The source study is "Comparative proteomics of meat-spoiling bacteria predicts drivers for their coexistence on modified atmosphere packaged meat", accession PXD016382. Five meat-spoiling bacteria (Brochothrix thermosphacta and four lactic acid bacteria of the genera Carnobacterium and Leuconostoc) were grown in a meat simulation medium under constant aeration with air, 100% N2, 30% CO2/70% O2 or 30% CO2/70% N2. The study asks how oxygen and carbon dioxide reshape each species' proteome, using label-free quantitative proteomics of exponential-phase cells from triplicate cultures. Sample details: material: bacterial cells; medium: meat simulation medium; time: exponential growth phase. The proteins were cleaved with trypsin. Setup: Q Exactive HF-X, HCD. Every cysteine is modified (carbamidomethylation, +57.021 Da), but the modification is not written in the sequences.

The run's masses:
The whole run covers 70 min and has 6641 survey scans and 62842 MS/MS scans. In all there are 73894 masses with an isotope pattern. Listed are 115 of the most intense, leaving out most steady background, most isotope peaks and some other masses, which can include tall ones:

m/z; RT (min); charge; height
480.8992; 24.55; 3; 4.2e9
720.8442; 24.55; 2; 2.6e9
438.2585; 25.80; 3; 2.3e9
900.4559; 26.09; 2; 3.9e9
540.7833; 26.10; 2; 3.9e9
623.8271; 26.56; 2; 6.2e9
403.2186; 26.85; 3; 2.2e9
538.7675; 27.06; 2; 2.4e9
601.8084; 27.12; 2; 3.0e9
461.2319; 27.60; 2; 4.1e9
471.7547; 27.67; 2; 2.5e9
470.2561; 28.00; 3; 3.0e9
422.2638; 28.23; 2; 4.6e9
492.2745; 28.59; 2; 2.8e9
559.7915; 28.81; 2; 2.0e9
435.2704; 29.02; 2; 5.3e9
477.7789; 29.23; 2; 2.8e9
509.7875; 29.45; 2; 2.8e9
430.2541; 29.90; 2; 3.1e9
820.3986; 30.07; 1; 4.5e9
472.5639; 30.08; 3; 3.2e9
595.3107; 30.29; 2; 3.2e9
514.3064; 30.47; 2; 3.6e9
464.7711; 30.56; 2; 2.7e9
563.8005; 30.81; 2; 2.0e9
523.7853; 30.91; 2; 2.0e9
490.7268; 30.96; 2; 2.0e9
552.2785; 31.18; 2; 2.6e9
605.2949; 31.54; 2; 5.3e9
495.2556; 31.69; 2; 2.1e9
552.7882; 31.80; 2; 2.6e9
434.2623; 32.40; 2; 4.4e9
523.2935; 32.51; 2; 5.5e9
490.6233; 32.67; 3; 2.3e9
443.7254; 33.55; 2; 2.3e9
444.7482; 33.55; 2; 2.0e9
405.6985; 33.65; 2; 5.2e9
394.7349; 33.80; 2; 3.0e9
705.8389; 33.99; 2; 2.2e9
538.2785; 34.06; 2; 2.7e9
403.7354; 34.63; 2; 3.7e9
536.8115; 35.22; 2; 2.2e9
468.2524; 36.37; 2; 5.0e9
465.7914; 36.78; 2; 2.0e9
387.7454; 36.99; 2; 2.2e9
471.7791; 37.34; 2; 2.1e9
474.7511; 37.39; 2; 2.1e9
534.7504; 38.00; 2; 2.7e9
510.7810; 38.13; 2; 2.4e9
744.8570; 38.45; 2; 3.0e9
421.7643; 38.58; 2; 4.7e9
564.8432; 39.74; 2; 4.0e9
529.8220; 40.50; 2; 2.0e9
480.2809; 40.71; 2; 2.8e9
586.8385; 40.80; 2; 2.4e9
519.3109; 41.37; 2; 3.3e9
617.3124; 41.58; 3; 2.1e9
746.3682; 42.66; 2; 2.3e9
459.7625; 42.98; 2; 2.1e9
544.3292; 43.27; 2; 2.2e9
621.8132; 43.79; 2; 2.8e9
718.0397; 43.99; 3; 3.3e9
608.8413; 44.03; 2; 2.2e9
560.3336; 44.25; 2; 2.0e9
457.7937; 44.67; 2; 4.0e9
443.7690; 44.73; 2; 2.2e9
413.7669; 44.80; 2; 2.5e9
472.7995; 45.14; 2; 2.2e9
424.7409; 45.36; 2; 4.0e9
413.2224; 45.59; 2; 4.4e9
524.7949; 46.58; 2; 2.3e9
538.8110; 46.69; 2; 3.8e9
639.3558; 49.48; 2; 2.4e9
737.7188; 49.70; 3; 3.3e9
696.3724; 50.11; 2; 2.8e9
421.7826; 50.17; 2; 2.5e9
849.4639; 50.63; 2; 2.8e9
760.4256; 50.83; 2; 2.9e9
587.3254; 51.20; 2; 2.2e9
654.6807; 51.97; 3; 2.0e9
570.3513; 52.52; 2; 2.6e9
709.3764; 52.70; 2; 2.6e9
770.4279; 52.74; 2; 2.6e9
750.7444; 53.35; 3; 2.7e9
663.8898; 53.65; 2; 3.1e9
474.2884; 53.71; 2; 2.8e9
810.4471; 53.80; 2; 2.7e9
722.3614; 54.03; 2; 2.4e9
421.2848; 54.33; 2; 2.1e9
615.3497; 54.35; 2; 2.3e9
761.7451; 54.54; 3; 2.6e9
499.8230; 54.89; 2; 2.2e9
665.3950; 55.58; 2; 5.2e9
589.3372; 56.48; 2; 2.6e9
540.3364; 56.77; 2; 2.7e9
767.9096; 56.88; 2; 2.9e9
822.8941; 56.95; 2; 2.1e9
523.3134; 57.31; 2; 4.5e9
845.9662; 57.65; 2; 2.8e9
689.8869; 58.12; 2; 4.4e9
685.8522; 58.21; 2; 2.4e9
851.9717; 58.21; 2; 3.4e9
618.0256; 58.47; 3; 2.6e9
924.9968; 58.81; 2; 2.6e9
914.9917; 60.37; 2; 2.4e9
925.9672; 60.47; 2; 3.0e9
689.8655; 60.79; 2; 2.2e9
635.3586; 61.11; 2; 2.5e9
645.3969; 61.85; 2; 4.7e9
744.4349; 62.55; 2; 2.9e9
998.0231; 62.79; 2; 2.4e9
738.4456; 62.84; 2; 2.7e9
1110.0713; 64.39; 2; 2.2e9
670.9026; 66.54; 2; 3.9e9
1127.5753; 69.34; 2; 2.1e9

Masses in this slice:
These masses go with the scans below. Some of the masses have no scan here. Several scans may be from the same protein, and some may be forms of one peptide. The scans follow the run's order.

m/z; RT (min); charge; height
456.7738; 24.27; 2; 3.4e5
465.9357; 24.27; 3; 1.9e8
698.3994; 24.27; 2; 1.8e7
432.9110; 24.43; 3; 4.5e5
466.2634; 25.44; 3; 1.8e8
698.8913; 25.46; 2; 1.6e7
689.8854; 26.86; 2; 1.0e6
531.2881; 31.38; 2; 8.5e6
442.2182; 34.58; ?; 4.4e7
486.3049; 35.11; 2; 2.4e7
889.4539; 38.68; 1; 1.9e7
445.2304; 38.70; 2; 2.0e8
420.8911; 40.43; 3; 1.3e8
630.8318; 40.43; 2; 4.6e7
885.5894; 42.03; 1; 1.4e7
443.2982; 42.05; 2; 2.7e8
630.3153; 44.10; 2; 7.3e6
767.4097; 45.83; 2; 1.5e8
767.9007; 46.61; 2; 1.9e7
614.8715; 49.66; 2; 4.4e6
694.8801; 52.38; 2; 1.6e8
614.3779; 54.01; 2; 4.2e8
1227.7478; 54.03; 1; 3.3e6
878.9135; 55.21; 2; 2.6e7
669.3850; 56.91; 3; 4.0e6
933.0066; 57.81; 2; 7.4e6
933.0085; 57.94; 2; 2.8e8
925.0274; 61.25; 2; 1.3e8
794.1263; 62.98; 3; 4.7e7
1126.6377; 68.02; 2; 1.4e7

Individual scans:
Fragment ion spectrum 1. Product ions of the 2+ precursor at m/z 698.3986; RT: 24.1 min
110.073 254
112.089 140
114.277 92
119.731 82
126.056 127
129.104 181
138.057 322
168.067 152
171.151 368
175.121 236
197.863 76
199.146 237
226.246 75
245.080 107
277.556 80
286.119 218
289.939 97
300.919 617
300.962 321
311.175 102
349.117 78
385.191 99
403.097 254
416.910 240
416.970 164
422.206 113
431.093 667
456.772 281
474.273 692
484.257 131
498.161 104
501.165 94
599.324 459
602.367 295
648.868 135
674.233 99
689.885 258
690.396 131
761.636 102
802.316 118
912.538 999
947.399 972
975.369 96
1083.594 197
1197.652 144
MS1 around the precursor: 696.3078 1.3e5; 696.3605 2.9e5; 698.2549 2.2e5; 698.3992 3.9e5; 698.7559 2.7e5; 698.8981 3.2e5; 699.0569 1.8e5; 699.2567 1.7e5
Call: VVNGNPNVKPTTR
Assignment confidence: 0.99
Source protein: Catabolite control protein A (ccpA, A0AAW9K3S8)
Peak identities: 175.12 is y1, 474.27 is y4, 602.37 is y5, 912.54 is y8, 456.77 is y8++, 1197.65 is y11, 599.32 is y11++, 648.87 is y12++, 199.15 is b2, 484.26 is b5, 171.15 is a2, 689.89 is p-NH3++, 286.12 is internal-NGN, 311.18 is internal-PNV, 385.19 is internal-VNGN, 112.09 is imm R-NH3

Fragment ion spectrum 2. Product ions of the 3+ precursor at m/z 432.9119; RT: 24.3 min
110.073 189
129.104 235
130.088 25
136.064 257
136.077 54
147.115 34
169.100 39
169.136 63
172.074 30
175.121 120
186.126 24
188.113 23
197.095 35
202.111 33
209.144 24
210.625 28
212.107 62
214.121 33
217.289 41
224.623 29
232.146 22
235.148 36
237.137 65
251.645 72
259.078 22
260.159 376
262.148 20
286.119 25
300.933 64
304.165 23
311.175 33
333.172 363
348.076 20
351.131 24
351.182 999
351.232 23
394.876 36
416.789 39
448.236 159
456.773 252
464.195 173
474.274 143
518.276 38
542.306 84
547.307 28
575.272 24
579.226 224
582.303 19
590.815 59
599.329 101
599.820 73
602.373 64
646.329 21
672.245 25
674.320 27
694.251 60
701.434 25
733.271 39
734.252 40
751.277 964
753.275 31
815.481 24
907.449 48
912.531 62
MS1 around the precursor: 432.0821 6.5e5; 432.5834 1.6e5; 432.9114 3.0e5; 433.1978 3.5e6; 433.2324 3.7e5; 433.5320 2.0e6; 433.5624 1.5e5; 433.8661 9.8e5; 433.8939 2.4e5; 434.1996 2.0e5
Relative to scan 1, this peptide measures about 99.07 Da lighter. Shared peaks include that scan's y1, y4, y5, y8, y8++ and y11++.
Call: VNGNPNVKPTTR
Assignment confidence: 0.99
Source protein: Catabolite control protein A (ccpA, A0AAW9K3S8)
Peak identities: 175.12 is y1, 474.27 is y4, 602.37 is y5, 701.43 is y6, 815.48 is y7, 912.53 is y8, 456.77 is y8++, 542.31 is y10++, 599.33 is y11++, 214.12 is b2, 590.82 is y11-NH3++, 197.10 is b2-NH3, 186.13 is a2

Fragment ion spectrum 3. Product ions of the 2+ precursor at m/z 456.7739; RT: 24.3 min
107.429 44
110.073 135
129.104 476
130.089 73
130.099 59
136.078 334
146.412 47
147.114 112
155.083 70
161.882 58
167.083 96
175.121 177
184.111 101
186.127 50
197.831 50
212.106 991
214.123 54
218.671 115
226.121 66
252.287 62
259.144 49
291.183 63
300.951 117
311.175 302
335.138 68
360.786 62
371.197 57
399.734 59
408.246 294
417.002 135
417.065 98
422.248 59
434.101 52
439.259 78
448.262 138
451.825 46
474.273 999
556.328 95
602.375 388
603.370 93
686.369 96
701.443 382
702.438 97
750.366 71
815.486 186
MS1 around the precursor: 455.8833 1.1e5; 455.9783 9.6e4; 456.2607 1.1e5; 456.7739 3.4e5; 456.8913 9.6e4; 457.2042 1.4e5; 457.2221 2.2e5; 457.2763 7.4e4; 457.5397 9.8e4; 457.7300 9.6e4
Relative to scan 2, the neutral mass is about 384.18 Da lighter. The peaks in common include scan 2's y1, y4, y5, y6 and y7.
Call: PNVKPTTR
Assignment confidence: 0.99
Source protein: Catabolite control protein A (ccpA, A0AAW9K3S8)
Peak identities: 175.12 is y1, 474.27 is y4, 602.38 is y5, 701.44 is y6, 815.49 is y7, 408.25 is y7++, 212.11 is b2, 311.18 is b3, 259.14 is y2-NH3, 399.73 is y7-NH3++, 422.25 is b4-NH3, 184.11 is a2, 448.26 is p-NH3++, 186.13 is internal-NV-CO, 214.12 is internal-NV

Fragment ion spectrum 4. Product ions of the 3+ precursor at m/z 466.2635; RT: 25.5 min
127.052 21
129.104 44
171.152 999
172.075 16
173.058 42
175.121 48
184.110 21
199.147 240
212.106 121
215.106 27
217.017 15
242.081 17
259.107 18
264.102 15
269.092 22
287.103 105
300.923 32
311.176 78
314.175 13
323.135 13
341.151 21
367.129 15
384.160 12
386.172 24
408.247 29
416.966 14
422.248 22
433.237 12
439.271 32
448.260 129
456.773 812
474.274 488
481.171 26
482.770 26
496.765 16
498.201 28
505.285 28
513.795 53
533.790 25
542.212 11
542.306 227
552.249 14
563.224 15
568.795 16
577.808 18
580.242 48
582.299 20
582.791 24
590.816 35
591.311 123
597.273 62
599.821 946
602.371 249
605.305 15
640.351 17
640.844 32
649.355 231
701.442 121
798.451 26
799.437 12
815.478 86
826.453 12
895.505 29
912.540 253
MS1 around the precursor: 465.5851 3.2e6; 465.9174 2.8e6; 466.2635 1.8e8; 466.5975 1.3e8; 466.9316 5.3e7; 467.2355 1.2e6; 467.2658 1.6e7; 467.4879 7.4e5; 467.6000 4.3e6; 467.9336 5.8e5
Against scan 1, the neutral mass is about 0.99 Da heavier. The peaks in common include that scan's b2, y1, y4, y5, y8 and y8++. Shifted by that mass, divided by the ion's charge: that scan's y11++ to 599.82, y12++ to 649.36.
Call: VVN(deam)GNPNVKPTTR
Assignment confidence: 0.99
Source protein: Catabolite control protein A (ccpA, A0AAW9K3S8)
Peak identities: 175.12 is y1, 474.27 is y4, 602.37 is y5, 701.44 is y6, 815.48 is y7, 408.25 is y7++, 912.54 is y8, 456.77 is y8++, 513.80 is y9++, 542.31 is y10++, 599.82 is y11++, 649.36 is y12++, 433.24 is y12+++, 199.15 is b2, 314.18 is b3, 582.30 is b6, 798.45 is y7-NH3, 895.51 is y8-NH3, 448.26 is y8-NH3++, 505.29 is y9-NH3++, 533.79 is y10-NH3++, 590.82 is y11-H2O++, 591.31 is y11-NH3++, 640.35 is y12-H2O++, 640.84 is y12-NH3++, 171.15 is a2, 172.08 is internal-GN, 173.06 is internal-N(deam)G, 184.11 is internal-NP-CO, 212.11 is internal-NP, 215.11 is internal-VN(deam), 287.10 is internal-N(deam)GN, 311.18 is internal-PNV, 384.16 is internal-N(deam)GNP, 386.17 is internal-VN(deam)GN, 439.27 is internal-PNVK

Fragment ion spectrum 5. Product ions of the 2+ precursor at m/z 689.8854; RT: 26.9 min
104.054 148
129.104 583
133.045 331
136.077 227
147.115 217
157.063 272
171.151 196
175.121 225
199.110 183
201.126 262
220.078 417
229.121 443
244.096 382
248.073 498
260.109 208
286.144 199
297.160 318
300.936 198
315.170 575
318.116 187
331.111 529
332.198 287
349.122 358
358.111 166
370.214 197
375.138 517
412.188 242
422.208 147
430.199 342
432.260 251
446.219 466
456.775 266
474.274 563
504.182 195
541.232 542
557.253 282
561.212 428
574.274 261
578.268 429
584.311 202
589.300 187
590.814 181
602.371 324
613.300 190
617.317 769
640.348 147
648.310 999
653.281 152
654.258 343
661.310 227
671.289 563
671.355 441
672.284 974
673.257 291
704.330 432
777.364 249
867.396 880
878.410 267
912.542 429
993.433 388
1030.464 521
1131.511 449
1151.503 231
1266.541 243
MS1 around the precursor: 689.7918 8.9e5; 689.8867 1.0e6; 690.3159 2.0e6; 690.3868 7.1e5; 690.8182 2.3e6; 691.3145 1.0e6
Call: VVNGN(-nh3)PNVKPTTR
Assignment confidence: 0.35
Source protein: Catabolite control protein A (ccpA, A0AAW9K3S8), if the peptide is right
Peak identities: 175.12 is y1, 474.27 is y4, 602.37 is y5, 912.54 is y8, 456.78 is y8++, 590.81 is y11++, 640.35 is y12++, 370.21 is b4, 661.31 is b7-NH3, 171.15 is a2

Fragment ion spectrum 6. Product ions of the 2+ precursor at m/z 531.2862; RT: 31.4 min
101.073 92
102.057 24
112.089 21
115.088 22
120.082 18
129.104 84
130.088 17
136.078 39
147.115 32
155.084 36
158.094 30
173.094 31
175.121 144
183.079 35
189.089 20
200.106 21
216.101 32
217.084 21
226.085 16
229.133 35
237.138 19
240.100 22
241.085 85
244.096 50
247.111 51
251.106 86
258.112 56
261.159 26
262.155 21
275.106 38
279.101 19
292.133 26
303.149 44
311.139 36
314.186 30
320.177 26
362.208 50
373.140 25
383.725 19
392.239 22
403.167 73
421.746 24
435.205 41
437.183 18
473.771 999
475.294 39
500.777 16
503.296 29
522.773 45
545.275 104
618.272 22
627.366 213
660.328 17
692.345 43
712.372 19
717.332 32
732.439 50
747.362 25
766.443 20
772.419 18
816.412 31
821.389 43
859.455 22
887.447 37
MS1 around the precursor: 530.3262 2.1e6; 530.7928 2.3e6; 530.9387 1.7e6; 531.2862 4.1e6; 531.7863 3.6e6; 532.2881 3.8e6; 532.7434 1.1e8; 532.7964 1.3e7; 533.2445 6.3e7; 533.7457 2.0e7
Call: DYRPNAVAR
Assignment confidence: 0.99
Source protein: Catabolite control protein A (ccpA, A0AAW9K3S8)
Peak identities: 175.12 is y1, 627.37 is y6, 314.19 is y6++, 392.24 is y7++, 473.77 is y8++, 279.10 is b2, 435.21 is b3, 816.41 is b7, 887.45 is b8, 158.09 is y1-NH3, 229.13 is y2-NH3, 766.44 is y7-NH3, 383.73 is y7-NH3++, 251.11 is a2, 859.46 is a8, 522.77 is p-NH3++, 320.18 is internal-YR, 112.09 is imm R-NH3, 136.08 is imm Y

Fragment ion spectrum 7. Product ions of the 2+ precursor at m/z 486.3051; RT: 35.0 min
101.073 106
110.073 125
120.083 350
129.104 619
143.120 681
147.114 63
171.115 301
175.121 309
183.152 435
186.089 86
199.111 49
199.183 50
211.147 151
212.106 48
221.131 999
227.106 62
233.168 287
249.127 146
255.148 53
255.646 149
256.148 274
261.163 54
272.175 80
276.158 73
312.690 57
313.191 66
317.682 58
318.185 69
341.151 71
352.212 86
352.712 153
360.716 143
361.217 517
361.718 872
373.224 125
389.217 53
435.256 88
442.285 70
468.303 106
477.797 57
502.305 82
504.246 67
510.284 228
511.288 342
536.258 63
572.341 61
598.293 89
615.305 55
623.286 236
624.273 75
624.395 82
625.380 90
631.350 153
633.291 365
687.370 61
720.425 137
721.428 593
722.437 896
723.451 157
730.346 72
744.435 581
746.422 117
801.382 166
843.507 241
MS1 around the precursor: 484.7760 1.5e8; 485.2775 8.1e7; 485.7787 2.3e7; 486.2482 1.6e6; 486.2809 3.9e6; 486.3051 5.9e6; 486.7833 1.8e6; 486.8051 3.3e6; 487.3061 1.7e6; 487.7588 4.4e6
Call: KVLEVIDR
Assignment confidence: 0.90
Source protein: Catabolite control protein A (ccpA, A0AAW9K3S8)
Peak identities: 175.12 is y1, 502.31 is y4, 631.35 is y5, 744.44 is y6, 843.51 is y7, 211.15 is b2-NH3

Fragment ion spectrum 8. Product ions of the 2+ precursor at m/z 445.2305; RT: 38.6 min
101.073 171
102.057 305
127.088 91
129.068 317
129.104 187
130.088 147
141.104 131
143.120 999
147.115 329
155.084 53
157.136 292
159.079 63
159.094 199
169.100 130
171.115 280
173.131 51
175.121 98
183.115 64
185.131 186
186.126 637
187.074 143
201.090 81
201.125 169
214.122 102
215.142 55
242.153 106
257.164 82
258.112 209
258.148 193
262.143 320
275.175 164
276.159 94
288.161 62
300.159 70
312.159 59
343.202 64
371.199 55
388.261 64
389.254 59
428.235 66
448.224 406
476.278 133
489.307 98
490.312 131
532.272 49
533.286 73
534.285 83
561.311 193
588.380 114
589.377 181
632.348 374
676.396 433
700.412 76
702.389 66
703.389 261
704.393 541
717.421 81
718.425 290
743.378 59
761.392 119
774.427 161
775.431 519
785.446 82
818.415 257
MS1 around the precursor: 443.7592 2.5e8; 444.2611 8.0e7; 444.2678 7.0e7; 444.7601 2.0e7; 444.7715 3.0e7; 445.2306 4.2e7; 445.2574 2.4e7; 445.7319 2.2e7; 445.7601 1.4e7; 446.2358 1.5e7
Call: AGEALWDK
Assignment confidence: 0.99
Source protein: Catabolite control protein A (ccpA, A0AAW9K3S8)
Peak identities: 147.12 is y1, 262.14 is y2, 448.22 is y3, 561.31 is y4, 632.35 is y5, 761.39 is y6, 818.42 is y7, 129.07 is b2, 258.11 is b3, 129.10 is y1-H2O, 130.09 is y1-NH3, 743.38 is y6-H2O, 101.07 is a2, 371.20 is internal-GEAL, 102.06 is imm E, 159.09 is imm W
Likely co-fragmented peptide: GLEVTIQK, 2+, precursor 444.27. Ions: 171.12 is b2, 275.18 is y2, 300.16 is b3, 388.26 is y3, 489.31 is y4, 588.38 is y5, 717.42 is y6

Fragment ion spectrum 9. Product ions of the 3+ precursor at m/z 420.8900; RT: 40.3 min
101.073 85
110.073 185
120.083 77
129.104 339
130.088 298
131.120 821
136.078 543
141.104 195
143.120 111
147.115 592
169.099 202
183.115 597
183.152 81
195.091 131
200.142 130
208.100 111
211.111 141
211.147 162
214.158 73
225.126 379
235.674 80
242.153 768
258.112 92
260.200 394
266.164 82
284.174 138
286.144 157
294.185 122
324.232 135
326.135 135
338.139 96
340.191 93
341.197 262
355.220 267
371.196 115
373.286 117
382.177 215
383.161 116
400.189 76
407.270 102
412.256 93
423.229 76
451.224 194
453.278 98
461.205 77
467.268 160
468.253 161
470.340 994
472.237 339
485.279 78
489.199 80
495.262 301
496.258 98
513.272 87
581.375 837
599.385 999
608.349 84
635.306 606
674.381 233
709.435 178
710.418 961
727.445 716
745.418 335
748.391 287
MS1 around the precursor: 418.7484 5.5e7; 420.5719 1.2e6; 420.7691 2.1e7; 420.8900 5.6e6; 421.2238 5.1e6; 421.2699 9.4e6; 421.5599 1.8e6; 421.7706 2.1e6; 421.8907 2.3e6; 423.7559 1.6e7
Call: QVDGIIYMGHK
Assignment confidence: 0.99
Source protein: Catabolite control protein A (ccpA, A0AAW9K3S8)
Peak identities: 147.12 is y1, 284.17 is y2, 341.20 is y3, 472.24 is y4, 635.31 is y5, 748.39 is y6, 400.19 is b4, 513.27 is b5, 129.10 is y1-H2O, 130.09 is y1-NH3, 266.16 is y2-H2O, 211.11 is b2-NH3, 326.14 is b3-NH3, 382.18 is b4-H2O, 383.16 is b4-NH3, 495.26 is b5-H2O, 608.35 is b6-H2O, 101.07 is a1, 200.14 is a2, 485.28 is a5, 286.14 is internal-DGI, 489.20 is internal-YMGH, 110.07 is imm H, 136.08 is imm Y

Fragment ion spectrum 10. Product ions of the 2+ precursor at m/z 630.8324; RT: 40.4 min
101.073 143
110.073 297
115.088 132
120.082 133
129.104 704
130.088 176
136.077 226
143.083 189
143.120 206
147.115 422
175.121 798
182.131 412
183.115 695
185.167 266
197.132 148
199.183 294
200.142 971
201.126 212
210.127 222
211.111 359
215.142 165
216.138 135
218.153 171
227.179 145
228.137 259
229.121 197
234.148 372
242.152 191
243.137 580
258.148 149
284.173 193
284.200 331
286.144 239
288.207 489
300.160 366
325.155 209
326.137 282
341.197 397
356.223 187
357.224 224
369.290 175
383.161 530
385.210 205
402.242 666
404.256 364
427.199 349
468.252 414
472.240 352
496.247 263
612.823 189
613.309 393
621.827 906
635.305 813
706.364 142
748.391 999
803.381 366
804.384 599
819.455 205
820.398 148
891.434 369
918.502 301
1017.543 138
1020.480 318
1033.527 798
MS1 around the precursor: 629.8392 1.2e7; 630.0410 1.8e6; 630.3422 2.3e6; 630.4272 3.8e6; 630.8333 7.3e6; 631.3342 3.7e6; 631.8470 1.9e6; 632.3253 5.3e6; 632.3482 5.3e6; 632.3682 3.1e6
Same neutral mass as scan 9, in a different charge state and at about the same time. The peaks in common include scan 9's y1, y2, y3, y4, y5 and y6.
Call: QVDGIIYMGHK
Assignment confidence: 0.99
Source protein: Catabolite control protein A (ccpA, A0AAW9K3S8)
Peak identities: 147.12 is y1, 284.17 is y2, 341.20 is y3, 472.24 is y4, 635.31 is y5, 748.39 is y6, 918.50 is y8, 1033.53 is y9, 228.14 is b2, 129.10 is y1-H2O, 130.09 is y1-NH3, 210.13 is b2-H2O, 211.11 is b2-NH3, 325.16 is b3-H2O, 326.14 is b3-NH3, 383.16 is b4-NH3, 496.25 is b5-NH3, 101.07 is a1, 200.14 is a2, 621.83 is p-H2O++, 199.18 is internal-II-CO, 227.18 is internal-II, 284.20 is internal-GII, 286.14 is internal-DGI, 110.07 is imm H, 136.08 is imm Y
Likely co-fragmented peptide: AAVEANDIEAMK, 2+, precursor 631.32. Ions: 143.08 is b2, 242.15 is b3, 820.40 is y7, 891.43 is y8, 1020.48 is y9

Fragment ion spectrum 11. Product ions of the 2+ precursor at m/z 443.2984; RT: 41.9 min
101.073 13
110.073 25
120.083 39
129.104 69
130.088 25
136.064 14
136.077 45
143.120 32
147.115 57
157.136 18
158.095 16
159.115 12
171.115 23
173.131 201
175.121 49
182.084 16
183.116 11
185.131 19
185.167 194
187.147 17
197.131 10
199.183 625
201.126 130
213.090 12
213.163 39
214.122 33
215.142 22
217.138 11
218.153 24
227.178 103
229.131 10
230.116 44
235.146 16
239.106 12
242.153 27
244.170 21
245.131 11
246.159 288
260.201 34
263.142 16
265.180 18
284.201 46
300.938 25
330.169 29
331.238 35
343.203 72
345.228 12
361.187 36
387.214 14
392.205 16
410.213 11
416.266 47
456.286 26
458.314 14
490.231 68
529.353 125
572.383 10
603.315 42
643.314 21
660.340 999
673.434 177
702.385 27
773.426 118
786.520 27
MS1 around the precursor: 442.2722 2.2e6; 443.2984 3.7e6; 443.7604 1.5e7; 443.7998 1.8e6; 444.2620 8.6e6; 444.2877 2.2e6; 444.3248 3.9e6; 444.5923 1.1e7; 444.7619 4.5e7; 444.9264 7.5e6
Call: VITQLIAK
Assignment confidence: 0.99
Source protein: Catabolite control protein A (ccpA, A0AAW9K3S8)
Peak identities: 147.12 is y1, 218.15 is y2, 331.24 is y3, 572.38 is y5, 673.43 is y6, 786.52 is y7, 213.16 is b2, 129.10 is y1-H2O, 130.09 is y1-NH3, 201.13 is y2-NH3, 185.17 is a2, 101.07 is imm Q

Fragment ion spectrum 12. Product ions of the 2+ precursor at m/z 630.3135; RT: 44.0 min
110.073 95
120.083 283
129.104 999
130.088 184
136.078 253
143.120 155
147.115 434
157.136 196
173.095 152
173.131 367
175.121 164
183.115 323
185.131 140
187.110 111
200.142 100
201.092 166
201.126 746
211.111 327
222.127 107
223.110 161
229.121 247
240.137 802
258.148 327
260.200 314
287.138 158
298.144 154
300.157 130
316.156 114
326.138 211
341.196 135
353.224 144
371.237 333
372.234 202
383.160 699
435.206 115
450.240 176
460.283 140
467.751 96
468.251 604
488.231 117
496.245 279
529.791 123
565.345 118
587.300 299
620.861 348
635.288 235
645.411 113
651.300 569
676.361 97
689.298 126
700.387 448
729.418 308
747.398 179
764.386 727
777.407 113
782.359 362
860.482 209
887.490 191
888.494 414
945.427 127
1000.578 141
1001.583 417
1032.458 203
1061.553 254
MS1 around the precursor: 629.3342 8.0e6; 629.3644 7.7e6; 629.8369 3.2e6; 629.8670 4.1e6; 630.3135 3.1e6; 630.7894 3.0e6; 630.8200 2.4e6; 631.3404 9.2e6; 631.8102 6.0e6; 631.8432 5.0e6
Call: (pyro)-QVDGIIYM(ox)GHK
Assignment confidence: 0.90
Source protein: Catabolite control protein A (ccpA, A0AAW9K3S8)
Peak identities: 147.12 is y1, 341.20 is y3, 488.23 is y4, 651.30 is y5, 764.39 is y6, 467.75 is y8++, 211.11 is b2, 326.14 is b3, 383.16 is b4, 496.25 is b5, 129.10 is y1-H2O, 130.09 is y1-NH3, 587.30 is y5-CH4SO, 700.39 is y6-CH4SO, 183.12 is a2, 298.14 is a3, 468.25 is a5, 110.07 is imm H, 136.08 is imm Y
Likely co-fragmented peptide: DLSYFAECQK, 2+, precursor 630.79. Ions: 229.12 is b2, 316.16 is b3, 435.21 is y3, 635.29 is y5, 782.36 is y6, 945.43 is y7, 1032.46 is y8

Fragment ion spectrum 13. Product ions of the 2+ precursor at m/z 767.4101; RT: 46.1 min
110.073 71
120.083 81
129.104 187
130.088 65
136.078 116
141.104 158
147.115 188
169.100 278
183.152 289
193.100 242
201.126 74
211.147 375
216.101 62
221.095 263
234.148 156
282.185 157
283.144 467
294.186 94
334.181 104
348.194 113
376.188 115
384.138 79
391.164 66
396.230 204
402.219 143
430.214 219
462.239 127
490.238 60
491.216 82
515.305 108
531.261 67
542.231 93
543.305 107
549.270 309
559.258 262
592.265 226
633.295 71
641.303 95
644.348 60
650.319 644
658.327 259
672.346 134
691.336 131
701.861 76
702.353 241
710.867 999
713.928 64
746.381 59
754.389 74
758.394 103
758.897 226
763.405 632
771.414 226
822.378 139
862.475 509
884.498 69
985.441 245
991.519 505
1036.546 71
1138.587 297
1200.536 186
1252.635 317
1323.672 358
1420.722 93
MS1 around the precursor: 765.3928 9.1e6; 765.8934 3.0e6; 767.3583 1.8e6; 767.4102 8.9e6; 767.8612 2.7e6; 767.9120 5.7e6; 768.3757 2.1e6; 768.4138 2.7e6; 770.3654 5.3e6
Call: IPANFEVITSNNSK
Assignment confidence: 0.99
Source protein: Catabolite control protein A (ccpA, A0AAW9K3S8)
Peak identities: 147.12 is y1, 234.15 is y2, 348.19 is y3, 462.24 is y4, 549.27 is y5, 650.32 is y6, 763.41 is y7, 862.48 is y8, 991.52 is y9, 1138.59 is y10, 1252.64 is y11, 1323.67 is y12, 1420.72 is y13, 710.87 is y13++, 211.15 is b2, 282.19 is b3, 396.23 is b4, 543.31 is b5, 672.35 is b6, 771.41 is b7, 884.50 is b8, 129.10 is y1-H2O, 130.09 is y1-NH3, 531.26 is y5-H2O, 633.30 is y6-NH3, 746.38 is y7-NH3, 701.86 is y13-H2O++, 702.35 is y13-NH3++, 754.39 is b7-NH3, 183.15 is a2, 515.31 is a5, 644.35 is a6, 758.90 is p-NH3++, 141.10 is internal-PA-CO, 169.10 is internal-PA, 283.14 is internal-PAN, 391.16 is internal-NFE, 430.21 is internal-PANF, 490.24 is internal-NFEV, 559.26 is internal-PANFE, 658.33 is internal-PANFEV, 120.08 is imm F
Likely co-fragmented peptide: GYLSQYMVTDNDK, 2+, precursor 767.36. Ions: 221.10 is b2, 334.18 is b3, 376.19 is y3, 491.22 is y4, 592.27 is y5, 691.34 is y6, 822.38 is y7, 985.44 is y8, 1200.54 is y10

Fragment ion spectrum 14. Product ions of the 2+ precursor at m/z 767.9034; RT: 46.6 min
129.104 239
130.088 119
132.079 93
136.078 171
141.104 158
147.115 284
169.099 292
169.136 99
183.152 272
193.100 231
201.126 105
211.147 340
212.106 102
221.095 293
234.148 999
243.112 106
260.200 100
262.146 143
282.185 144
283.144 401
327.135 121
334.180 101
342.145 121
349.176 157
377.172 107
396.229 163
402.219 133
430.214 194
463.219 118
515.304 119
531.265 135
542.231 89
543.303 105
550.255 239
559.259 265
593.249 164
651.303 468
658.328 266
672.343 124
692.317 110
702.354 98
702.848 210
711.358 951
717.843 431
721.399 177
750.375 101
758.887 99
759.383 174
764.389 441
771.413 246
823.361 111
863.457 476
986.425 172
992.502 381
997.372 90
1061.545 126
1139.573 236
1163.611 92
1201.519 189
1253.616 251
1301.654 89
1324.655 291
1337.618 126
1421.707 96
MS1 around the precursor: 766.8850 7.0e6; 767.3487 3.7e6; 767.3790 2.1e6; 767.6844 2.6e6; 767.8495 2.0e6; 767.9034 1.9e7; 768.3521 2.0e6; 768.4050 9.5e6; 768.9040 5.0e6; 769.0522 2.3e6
Relative to scan 13, the neutral mass is about 0.99 Da heavier. Recurring here: that scan's b2, b3, b4, b5, b6, b7, y1 and y2. Moved by the same mass: scan 13's y3 to 349.18, y4 to 463.22, y5 to 550.26, y6 to 651.30, y7 to 764.39.
Call: IPANFEVITSNN(deam)SK
Assignment confidence: 0.99
Source protein: Catabolite control protein A (ccpA, A0AAW9K3S8)
Peak identities: 147.12 is y1, 234.15 is y2, 349.18 is y3, 463.22 is y4, 550.26 is y5, 651.30 is y6, 764.39 is y7, 863.46 is y8, 992.50 is y9, 1139.57 is y10, 1253.62 is y11, 1324.66 is y12, 1421.71 is y13, 711.36 is y13++, 211.15 is b2, 282.19 is b3, 396.23 is b4, 543.30 is b5, 672.34 is b6, 771.41 is b7, 1301.65 is b12, 129.10 is y1-H2O, 130.09 is y1-NH3, 702.35 is y13-H2O++, 702.85 is y13-NH3++, 183.15 is a2, 515.30 is a5, 759.38 is p-NH3++, 141.10 is internal-PA-CO, 169.10 is internal-PA, 283.14 is internal-PAN, 430.21 is internal-PANF, 559.26 is internal-PANFE, 658.33 is internal-PANFEV

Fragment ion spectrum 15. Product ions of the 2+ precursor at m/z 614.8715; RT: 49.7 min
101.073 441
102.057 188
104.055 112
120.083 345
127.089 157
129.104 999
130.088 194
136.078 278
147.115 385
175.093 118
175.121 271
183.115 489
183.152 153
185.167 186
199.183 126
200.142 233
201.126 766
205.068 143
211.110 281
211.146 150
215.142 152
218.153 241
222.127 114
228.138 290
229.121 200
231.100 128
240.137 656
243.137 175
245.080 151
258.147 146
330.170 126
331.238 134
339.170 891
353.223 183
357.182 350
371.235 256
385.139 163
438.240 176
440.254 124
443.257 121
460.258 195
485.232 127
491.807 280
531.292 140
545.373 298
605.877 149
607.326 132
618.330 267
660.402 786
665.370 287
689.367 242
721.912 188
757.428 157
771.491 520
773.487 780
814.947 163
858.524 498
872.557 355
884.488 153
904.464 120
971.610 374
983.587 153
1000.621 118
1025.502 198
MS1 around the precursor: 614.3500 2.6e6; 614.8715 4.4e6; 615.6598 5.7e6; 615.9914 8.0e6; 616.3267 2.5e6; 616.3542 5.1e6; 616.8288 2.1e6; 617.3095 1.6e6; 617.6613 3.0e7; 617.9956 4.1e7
Call: EVQVLN(deam)TLLAK
Assignment confidence: 0.99
Source protein: Catabolite control protein A (ccpA, A0AAW9K3S8)
Peak identities: 147.12 is y1, 218.15 is y2, 331.24 is y3, 545.37 is y5, 660.40 is y6, 773.49 is y7, 872.56 is y8, 1000.62 is y9, 229.12 is b2, 357.18 is b3, 129.10 is y1-H2O, 130.09 is y1-NH3, 200.14 is y2-H2O, 983.59 is y9-NH3, 491.81 is y9-H2O++, 211.11 is b2-H2O, 339.17 is b3-H2O, 438.24 is b4-H2O, 102.06 is a1, 201.13 is a2, 330.17 is internal-LN(deam)T, 443.26 is internal-LN(deam)TL, 101.07 is imm Q

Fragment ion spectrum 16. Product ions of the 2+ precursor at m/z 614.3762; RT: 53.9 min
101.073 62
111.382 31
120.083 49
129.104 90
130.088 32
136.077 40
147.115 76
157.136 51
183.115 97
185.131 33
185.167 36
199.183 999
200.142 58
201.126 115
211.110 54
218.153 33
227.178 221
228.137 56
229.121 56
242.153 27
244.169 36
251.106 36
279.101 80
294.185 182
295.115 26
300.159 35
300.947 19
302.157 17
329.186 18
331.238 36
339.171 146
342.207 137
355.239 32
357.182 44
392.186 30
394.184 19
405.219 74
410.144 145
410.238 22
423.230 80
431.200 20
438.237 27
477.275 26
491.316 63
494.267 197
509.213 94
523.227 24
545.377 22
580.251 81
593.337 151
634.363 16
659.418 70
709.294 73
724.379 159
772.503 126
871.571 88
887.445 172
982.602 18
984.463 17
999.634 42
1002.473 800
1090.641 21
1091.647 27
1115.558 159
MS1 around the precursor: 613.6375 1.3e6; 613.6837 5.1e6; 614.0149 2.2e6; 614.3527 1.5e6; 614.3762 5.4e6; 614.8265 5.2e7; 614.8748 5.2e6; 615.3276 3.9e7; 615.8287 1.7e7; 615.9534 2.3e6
Relative to scan 15, this peptide measures about 0.99 Da lighter. The peaks in common include scan 15's b2, b3, y1, y2, y3 and y5. Moved by the same mass: scan 15's y6 to 659.42, y7 to 772.50, y8 to 871.57, y9 to 999.63.
Call: EVQVLNTLLAK
Assignment confidence: 0.99
Source protein: Catabolite control protein A (ccpA, A0AAW9K3S8)
Peak identities: 147.12 is y1, 218.15 is y2, 331.24 is y3, 545.38 is y5, 659.42 is y6, 772.50 is y7, 871.57 is y8, 999.63 is y9, 229.12 is b2, 357.18 is b3, 129.10 is y1-H2O, 130.09 is y1-NH3, 200.14 is y2-H2O, 982.60 is y9-NH3, 491.32 is y9-H2O++, 211.11 is b2-H2O, 339.17 is b3-H2O, 438.24 is b4-H2O, 201.13 is a2, 329.19 is a3, 101.07 is imm Q
Likely co-fragmented peptide: IIDYMVAEFK, 2+, precursor 614.83. Ions: 227.18 is b2, 294.19 is y2, 342.21 is b3, 423.23 is y3, 494.27 is y4, 593.34 is y5, 724.38 is y6, 887.45 is y7, 1002.47 is y8, 1115.56 is y9

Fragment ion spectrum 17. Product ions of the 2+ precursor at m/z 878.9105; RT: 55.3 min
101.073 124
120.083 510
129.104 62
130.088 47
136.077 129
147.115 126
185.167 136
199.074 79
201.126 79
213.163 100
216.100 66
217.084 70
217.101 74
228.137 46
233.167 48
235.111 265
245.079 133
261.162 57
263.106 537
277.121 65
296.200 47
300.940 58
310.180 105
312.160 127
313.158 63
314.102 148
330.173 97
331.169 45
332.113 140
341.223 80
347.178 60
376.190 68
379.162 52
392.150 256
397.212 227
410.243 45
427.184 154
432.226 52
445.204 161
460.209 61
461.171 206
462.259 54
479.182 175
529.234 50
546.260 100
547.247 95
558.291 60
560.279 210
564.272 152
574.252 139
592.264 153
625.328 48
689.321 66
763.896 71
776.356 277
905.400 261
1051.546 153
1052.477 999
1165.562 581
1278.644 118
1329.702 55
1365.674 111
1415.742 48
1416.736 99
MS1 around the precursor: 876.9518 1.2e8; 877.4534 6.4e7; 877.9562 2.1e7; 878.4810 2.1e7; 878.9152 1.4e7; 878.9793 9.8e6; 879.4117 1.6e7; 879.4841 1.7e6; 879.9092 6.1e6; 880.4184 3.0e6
Call: FDESLIFESEYSYK
Assignment confidence: 0.99
Source protein: Catabolite control protein A (ccpA, A0AAW9K3S8)
Peak identities: 147.12 is y1, 310.18 is y2, 397.21 is y3, 560.28 is y4, 689.32 is y5, 776.36 is y6, 905.40 is y7, 1052.48 is y8, 1165.56 is y9, 1278.64 is y10, 1365.67 is y11, 263.11 is b2, 392.15 is b3, 479.18 is b4, 592.26 is b5, 129.10 is y1-H2O, 130.09 is y1-NH3, 461.17 is b4-H2O, 235.11 is a2, 564.27 is a5, 199.07 is internal-ES-H2O, 201.13 is internal-SL, 217.08 is internal-ES, 233.17 is internal-IF-CO, 245.08 is internal-DE, 261.16 is internal-IF, 277.12 is internal-FE, 314.10 is internal-DES-H2O, 332.11 is internal-DES, 120.08 is imm F, 136.08 is imm Y

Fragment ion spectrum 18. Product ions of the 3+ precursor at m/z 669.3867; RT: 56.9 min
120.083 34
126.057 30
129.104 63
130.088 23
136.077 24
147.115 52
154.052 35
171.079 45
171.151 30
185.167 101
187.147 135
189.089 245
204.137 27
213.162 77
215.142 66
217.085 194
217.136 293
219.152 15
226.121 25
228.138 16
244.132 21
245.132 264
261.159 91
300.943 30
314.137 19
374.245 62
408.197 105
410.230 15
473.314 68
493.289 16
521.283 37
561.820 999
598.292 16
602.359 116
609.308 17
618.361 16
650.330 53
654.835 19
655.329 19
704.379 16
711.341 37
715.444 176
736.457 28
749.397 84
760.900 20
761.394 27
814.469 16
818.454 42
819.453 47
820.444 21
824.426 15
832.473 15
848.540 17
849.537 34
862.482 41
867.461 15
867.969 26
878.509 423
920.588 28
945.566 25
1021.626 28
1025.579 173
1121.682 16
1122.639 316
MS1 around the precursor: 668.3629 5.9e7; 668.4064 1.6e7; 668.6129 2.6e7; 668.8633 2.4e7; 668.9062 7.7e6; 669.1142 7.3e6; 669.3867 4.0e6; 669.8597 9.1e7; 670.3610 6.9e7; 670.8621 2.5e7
Call: RVAFITGSLLEPINGVYR as its M+1 isotope
Assignment confidence: 0.40
Also possible: RVAFITGSLLEPIN(deam)GVYR (0.05)
Either deamidation, or the instrument picked a heavier isotope.
Source protein: Catabolite control protein A (ccpA, A0AAW9K3S8), if the peptide is right
Peak identities for the leading candidate: 818.45 is y7, 832.47 is b8, 945.57 is b9, 704.38 is y6-NH3, 814.47 is b8-H2O, 120.08 is imm F, 136.08 is imm Y, 819.45 is y7 isotope

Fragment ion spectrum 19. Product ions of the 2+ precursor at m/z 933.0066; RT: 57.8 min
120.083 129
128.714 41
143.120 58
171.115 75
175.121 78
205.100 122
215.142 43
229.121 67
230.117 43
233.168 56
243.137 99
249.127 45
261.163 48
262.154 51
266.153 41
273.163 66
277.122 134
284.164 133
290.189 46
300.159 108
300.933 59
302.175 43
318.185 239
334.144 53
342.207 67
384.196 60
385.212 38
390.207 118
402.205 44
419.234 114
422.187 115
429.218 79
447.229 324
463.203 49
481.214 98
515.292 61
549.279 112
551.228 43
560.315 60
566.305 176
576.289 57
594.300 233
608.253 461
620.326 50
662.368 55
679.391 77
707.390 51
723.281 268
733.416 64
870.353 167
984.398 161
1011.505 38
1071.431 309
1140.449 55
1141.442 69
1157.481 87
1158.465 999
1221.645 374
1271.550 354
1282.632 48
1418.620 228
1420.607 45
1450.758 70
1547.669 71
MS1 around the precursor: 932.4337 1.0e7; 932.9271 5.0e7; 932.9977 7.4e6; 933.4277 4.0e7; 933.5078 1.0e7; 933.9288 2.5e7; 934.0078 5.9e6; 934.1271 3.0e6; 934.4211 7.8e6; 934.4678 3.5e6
Call: LSTITQPLYDIGAVSMR
Assignment confidence: 0.90
Source protein: Catabolite control protein A (ccpA, A0AAW9K3S8)
Peak identities: 175.12 is y1, 620.33 is y6, 733.42 is y7, 1011.51 is y9, 1221.65 is y11, 1450.76 is y13, 302.18 is b3, 284.16 is b3-H2O

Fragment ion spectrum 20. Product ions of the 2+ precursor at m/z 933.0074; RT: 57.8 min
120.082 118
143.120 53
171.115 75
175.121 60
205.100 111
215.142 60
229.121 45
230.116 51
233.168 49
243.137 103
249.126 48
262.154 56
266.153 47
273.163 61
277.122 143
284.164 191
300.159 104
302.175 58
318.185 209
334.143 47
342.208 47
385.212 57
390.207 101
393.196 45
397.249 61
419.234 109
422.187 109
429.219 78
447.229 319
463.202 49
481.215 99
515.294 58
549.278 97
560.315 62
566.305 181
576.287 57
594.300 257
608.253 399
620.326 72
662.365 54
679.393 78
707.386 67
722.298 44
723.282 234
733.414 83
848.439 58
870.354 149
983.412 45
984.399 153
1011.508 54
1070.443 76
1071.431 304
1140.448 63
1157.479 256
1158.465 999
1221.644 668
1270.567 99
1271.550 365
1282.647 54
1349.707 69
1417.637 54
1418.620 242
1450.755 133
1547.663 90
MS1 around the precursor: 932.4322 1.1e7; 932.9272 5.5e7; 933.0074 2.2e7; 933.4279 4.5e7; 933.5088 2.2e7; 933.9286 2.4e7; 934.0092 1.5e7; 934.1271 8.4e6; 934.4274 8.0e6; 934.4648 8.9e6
Same precursor as scan 19 and at about the same time. Shared peaks include scan 19's b3, y1, y6, y7, y9, y11 and y13.
Call: LSTITQPLYDIGAVSMR
Assignment confidence: 0.99
Source protein: Catabolite control protein A (ccpA, A0AAW9K3S8)
Peak identities: 175.12 is y1, 393.20 is y3, 620.33 is y6, 733.41 is y7, 848.44 is y8, 1011.51 is y9, 1221.64 is y11, 1349.71 is y12, 1450.76 is y13, 302.18 is b3, 284.16 is b3-H2O, 397.25 is b4-H2O

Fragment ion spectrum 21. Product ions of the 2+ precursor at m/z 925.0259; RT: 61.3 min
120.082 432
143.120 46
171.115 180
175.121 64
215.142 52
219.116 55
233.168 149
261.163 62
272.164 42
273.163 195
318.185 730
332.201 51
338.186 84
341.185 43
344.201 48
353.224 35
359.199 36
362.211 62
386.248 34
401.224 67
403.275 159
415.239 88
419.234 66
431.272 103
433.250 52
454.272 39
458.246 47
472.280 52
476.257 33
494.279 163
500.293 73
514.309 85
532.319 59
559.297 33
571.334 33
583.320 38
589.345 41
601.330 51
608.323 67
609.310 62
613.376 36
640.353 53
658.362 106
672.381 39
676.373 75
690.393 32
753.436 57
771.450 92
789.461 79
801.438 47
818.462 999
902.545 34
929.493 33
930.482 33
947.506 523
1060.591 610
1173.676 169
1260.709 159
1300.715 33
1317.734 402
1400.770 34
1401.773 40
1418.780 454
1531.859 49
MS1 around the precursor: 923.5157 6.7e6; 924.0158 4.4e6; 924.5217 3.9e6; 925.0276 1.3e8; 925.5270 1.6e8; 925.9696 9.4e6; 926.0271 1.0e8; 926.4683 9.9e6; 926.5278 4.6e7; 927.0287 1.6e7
Call: VAFITGSLLEPINGVYR
Assignment confidence: 0.99
Source protein: Catabolite control protein A (ccpA, A0AAW9K3S8)
Peak identities: 175.12 is y1, 338.19 is y2, 494.28 is y4, 608.32 is y5, 818.46 is y7, 947.51 is y8, 1060.59 is y9, 1173.68 is y10, 1260.71 is y11, 1317.73 is y12, 1418.78 is y13, 1531.86 is y14, 171.12 is b2, 318.19 is b3, 431.27 is b4, 532.32 is b5, 589.35 is b6, 676.37 is b7, 789.46 is b8, 902.55 is b9, 801.44 is y7-NH3, 929.49 is y8-H2O, 930.48 is y8-NH3, 1300.72 is y12-NH3, 1400.77 is y13-H2O, 514.31 is b5-H2O, 571.33 is b6-H2O, 658.36 is b7-H2O, 771.45 is b8-H2O, 143.12 is a2, 403.28 is a4, 215.14 is internal-IT, 219.12 is internal-AF, 233.17 is internal-FI-CO, 261.16 is internal-FI, 272.16 is internal-ITG, 332.20 is internal-AFI, 344.20 is internal-FIT-H2O, 359.20 is internal-ITGS, 362.21 is internal-FIT, 419.23 is internal-FITG, 433.25 is internal-AFIT, 120.08 is imm F, 1401.77 is y13-H2O isotope

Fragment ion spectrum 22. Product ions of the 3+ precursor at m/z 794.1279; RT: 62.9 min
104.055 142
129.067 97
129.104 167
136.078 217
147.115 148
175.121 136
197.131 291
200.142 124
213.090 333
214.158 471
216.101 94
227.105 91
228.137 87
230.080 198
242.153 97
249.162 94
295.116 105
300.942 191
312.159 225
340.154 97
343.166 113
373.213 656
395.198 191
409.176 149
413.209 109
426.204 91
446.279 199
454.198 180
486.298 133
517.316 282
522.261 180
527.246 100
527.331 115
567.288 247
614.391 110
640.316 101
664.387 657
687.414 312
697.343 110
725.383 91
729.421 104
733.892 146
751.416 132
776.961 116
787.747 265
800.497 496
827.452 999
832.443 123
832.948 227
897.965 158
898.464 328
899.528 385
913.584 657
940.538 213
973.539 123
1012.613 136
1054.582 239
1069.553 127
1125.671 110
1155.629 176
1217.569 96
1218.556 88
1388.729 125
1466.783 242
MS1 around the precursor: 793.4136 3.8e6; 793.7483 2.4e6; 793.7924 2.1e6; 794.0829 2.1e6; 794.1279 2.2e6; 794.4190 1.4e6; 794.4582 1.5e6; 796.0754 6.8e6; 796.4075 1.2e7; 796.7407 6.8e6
Call: KTTTVGVIIPDVTNLYFASLAR as its M+1 isotope
Assignment confidence: 0.99
Source protein: Catabolite control protein A (ccpA, A0AAW9K3S8)
Peak identities: 175.12 is y1, 446.28 is y4, 517.32 is y5, 664.39 is y6, 827.45 is y7, 940.54 is y8, 1054.58 is y9, 1155.63 is y10, 1466.78 is y13, 733.89 is y13++, 687.41 is b7, 800.50 is b8, 913.58 is b9, 1125.67 is b11, 776.96 is b15++, 725.38 is y13-NH3++, 312.16 is internal-PDV, 413.21 is internal-PDVT, 136.08 is imm Y

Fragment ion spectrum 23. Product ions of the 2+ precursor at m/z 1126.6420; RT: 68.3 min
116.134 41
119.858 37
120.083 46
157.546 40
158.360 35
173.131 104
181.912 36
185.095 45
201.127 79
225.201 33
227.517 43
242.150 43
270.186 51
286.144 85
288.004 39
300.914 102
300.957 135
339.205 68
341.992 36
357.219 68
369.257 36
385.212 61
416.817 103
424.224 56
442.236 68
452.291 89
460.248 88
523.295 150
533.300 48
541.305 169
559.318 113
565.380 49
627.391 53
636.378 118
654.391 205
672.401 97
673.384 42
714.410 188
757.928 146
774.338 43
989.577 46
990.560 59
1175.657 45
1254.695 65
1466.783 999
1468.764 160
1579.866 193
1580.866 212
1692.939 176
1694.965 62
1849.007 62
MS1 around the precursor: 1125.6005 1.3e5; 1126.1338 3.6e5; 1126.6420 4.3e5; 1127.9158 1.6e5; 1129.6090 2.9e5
Call: TTTVGVIIPDVTNLYFASLAR as its M+1 isotope
Assignment confidence: 0.90
Source protein: Catabolite control protein A (ccpA, A0AAW9K3S8)
Peak identities: 1254.70 is y11, 1466.78 is y13, 1579.87 is y14, 1692.94 is y15, 1849.01 is y17, 460.25 is b5, 559.32 is b6, 672.40 is b7, 185.10 is b2-H2O, 286.14 is b3-H2O, 385.21 is b4-H2O, 442.24 is b5-H2O, 541.31 is b6-H2O, 654.39 is b7-H2O, 173.13 is internal-TV-CO, 201.13 is internal-TV, 270.19 is internal-GVI, 357.22 is internal-TVGV, 369.26 is internal-VGVI, 120.08 is imm F, 1580.87 is y14 isotope

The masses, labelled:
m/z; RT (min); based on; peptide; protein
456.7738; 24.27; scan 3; PNVKPTTR; ccpA
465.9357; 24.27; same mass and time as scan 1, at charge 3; VVNGNPNVKPTTR; ccpA
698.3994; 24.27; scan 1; VVNGNPNVKPTTR; ccpA
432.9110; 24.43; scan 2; VNGNPNVKPTTR; ccpA
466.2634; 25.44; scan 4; VVN(deam)GNPNVKPTTR; ccpA
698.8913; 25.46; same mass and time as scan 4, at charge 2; VVN(deam)GNPNVKPTTR; ccpA
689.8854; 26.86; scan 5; VVNGN(-nh3)PNVKPTTR (only a guess); ccpA, if the peptide is right
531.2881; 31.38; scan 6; DYRPNAVAR; ccpA
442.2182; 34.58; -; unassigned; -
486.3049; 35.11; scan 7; KVLEVIDR; ccpA
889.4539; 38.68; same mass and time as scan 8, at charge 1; AGEALWDK; ccpA
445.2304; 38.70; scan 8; AGEALWDK; ccpA
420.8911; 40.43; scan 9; QVDGIIYMGHK; ccpA
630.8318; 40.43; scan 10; QVDGIIYMGHK; ccpA
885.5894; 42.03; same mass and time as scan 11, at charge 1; VITQLIAK; ccpA
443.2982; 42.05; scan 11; VITQLIAK; ccpA
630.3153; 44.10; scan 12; (pyro)-QVDGIIYM(ox)GHK; ccpA
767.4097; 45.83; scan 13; IPANFEVITSNNSK; ccpA
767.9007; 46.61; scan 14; IPANFEVITSNN(deam)SK; ccpA
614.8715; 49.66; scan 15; EVQVLN(deam)TLLAK; ccpA
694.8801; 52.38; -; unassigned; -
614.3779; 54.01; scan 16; EVQVLNTLLAK; ccpA
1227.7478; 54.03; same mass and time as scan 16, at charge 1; EVQVLNTLLAK; ccpA
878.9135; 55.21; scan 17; FDESLIFESEYSYK; ccpA
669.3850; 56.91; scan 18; RVAFITGSLLEPINGVYR as its M+1 isotope (only a guess); ccpA, if the peptide is right
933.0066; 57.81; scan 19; LSTITQPLYDIGAVSMR; ccpA
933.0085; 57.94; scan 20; LSTITQPLYDIGAVSMR; ccpA
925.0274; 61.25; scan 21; VAFITGSLLEPINGVYR; ccpA
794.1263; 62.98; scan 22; KTTTVGVIIPDVTNLYFASLAR as its M+1 isotope; ccpA
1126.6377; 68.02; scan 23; TTTVGVIIPDVTNLYFASLAR as its M+1 isotope; ccpA

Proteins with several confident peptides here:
- Scans 1, 2, 3, 4, 6, 7, 8, 9, 10, 11, 12, 13, 14, 15, 16, 17, 19, 20, 21, 22 and 23: 15 peptides of Catabolite control protein A (ccpA, A0AAW9K3S8). These scans cover residues 25-37, 39-46, 48-56, 62-83, 108-129, 171-178, 183-199, 214-235, 266-279 and 288-304 of its 334 residues. Scans 5 and 18 may belong here too.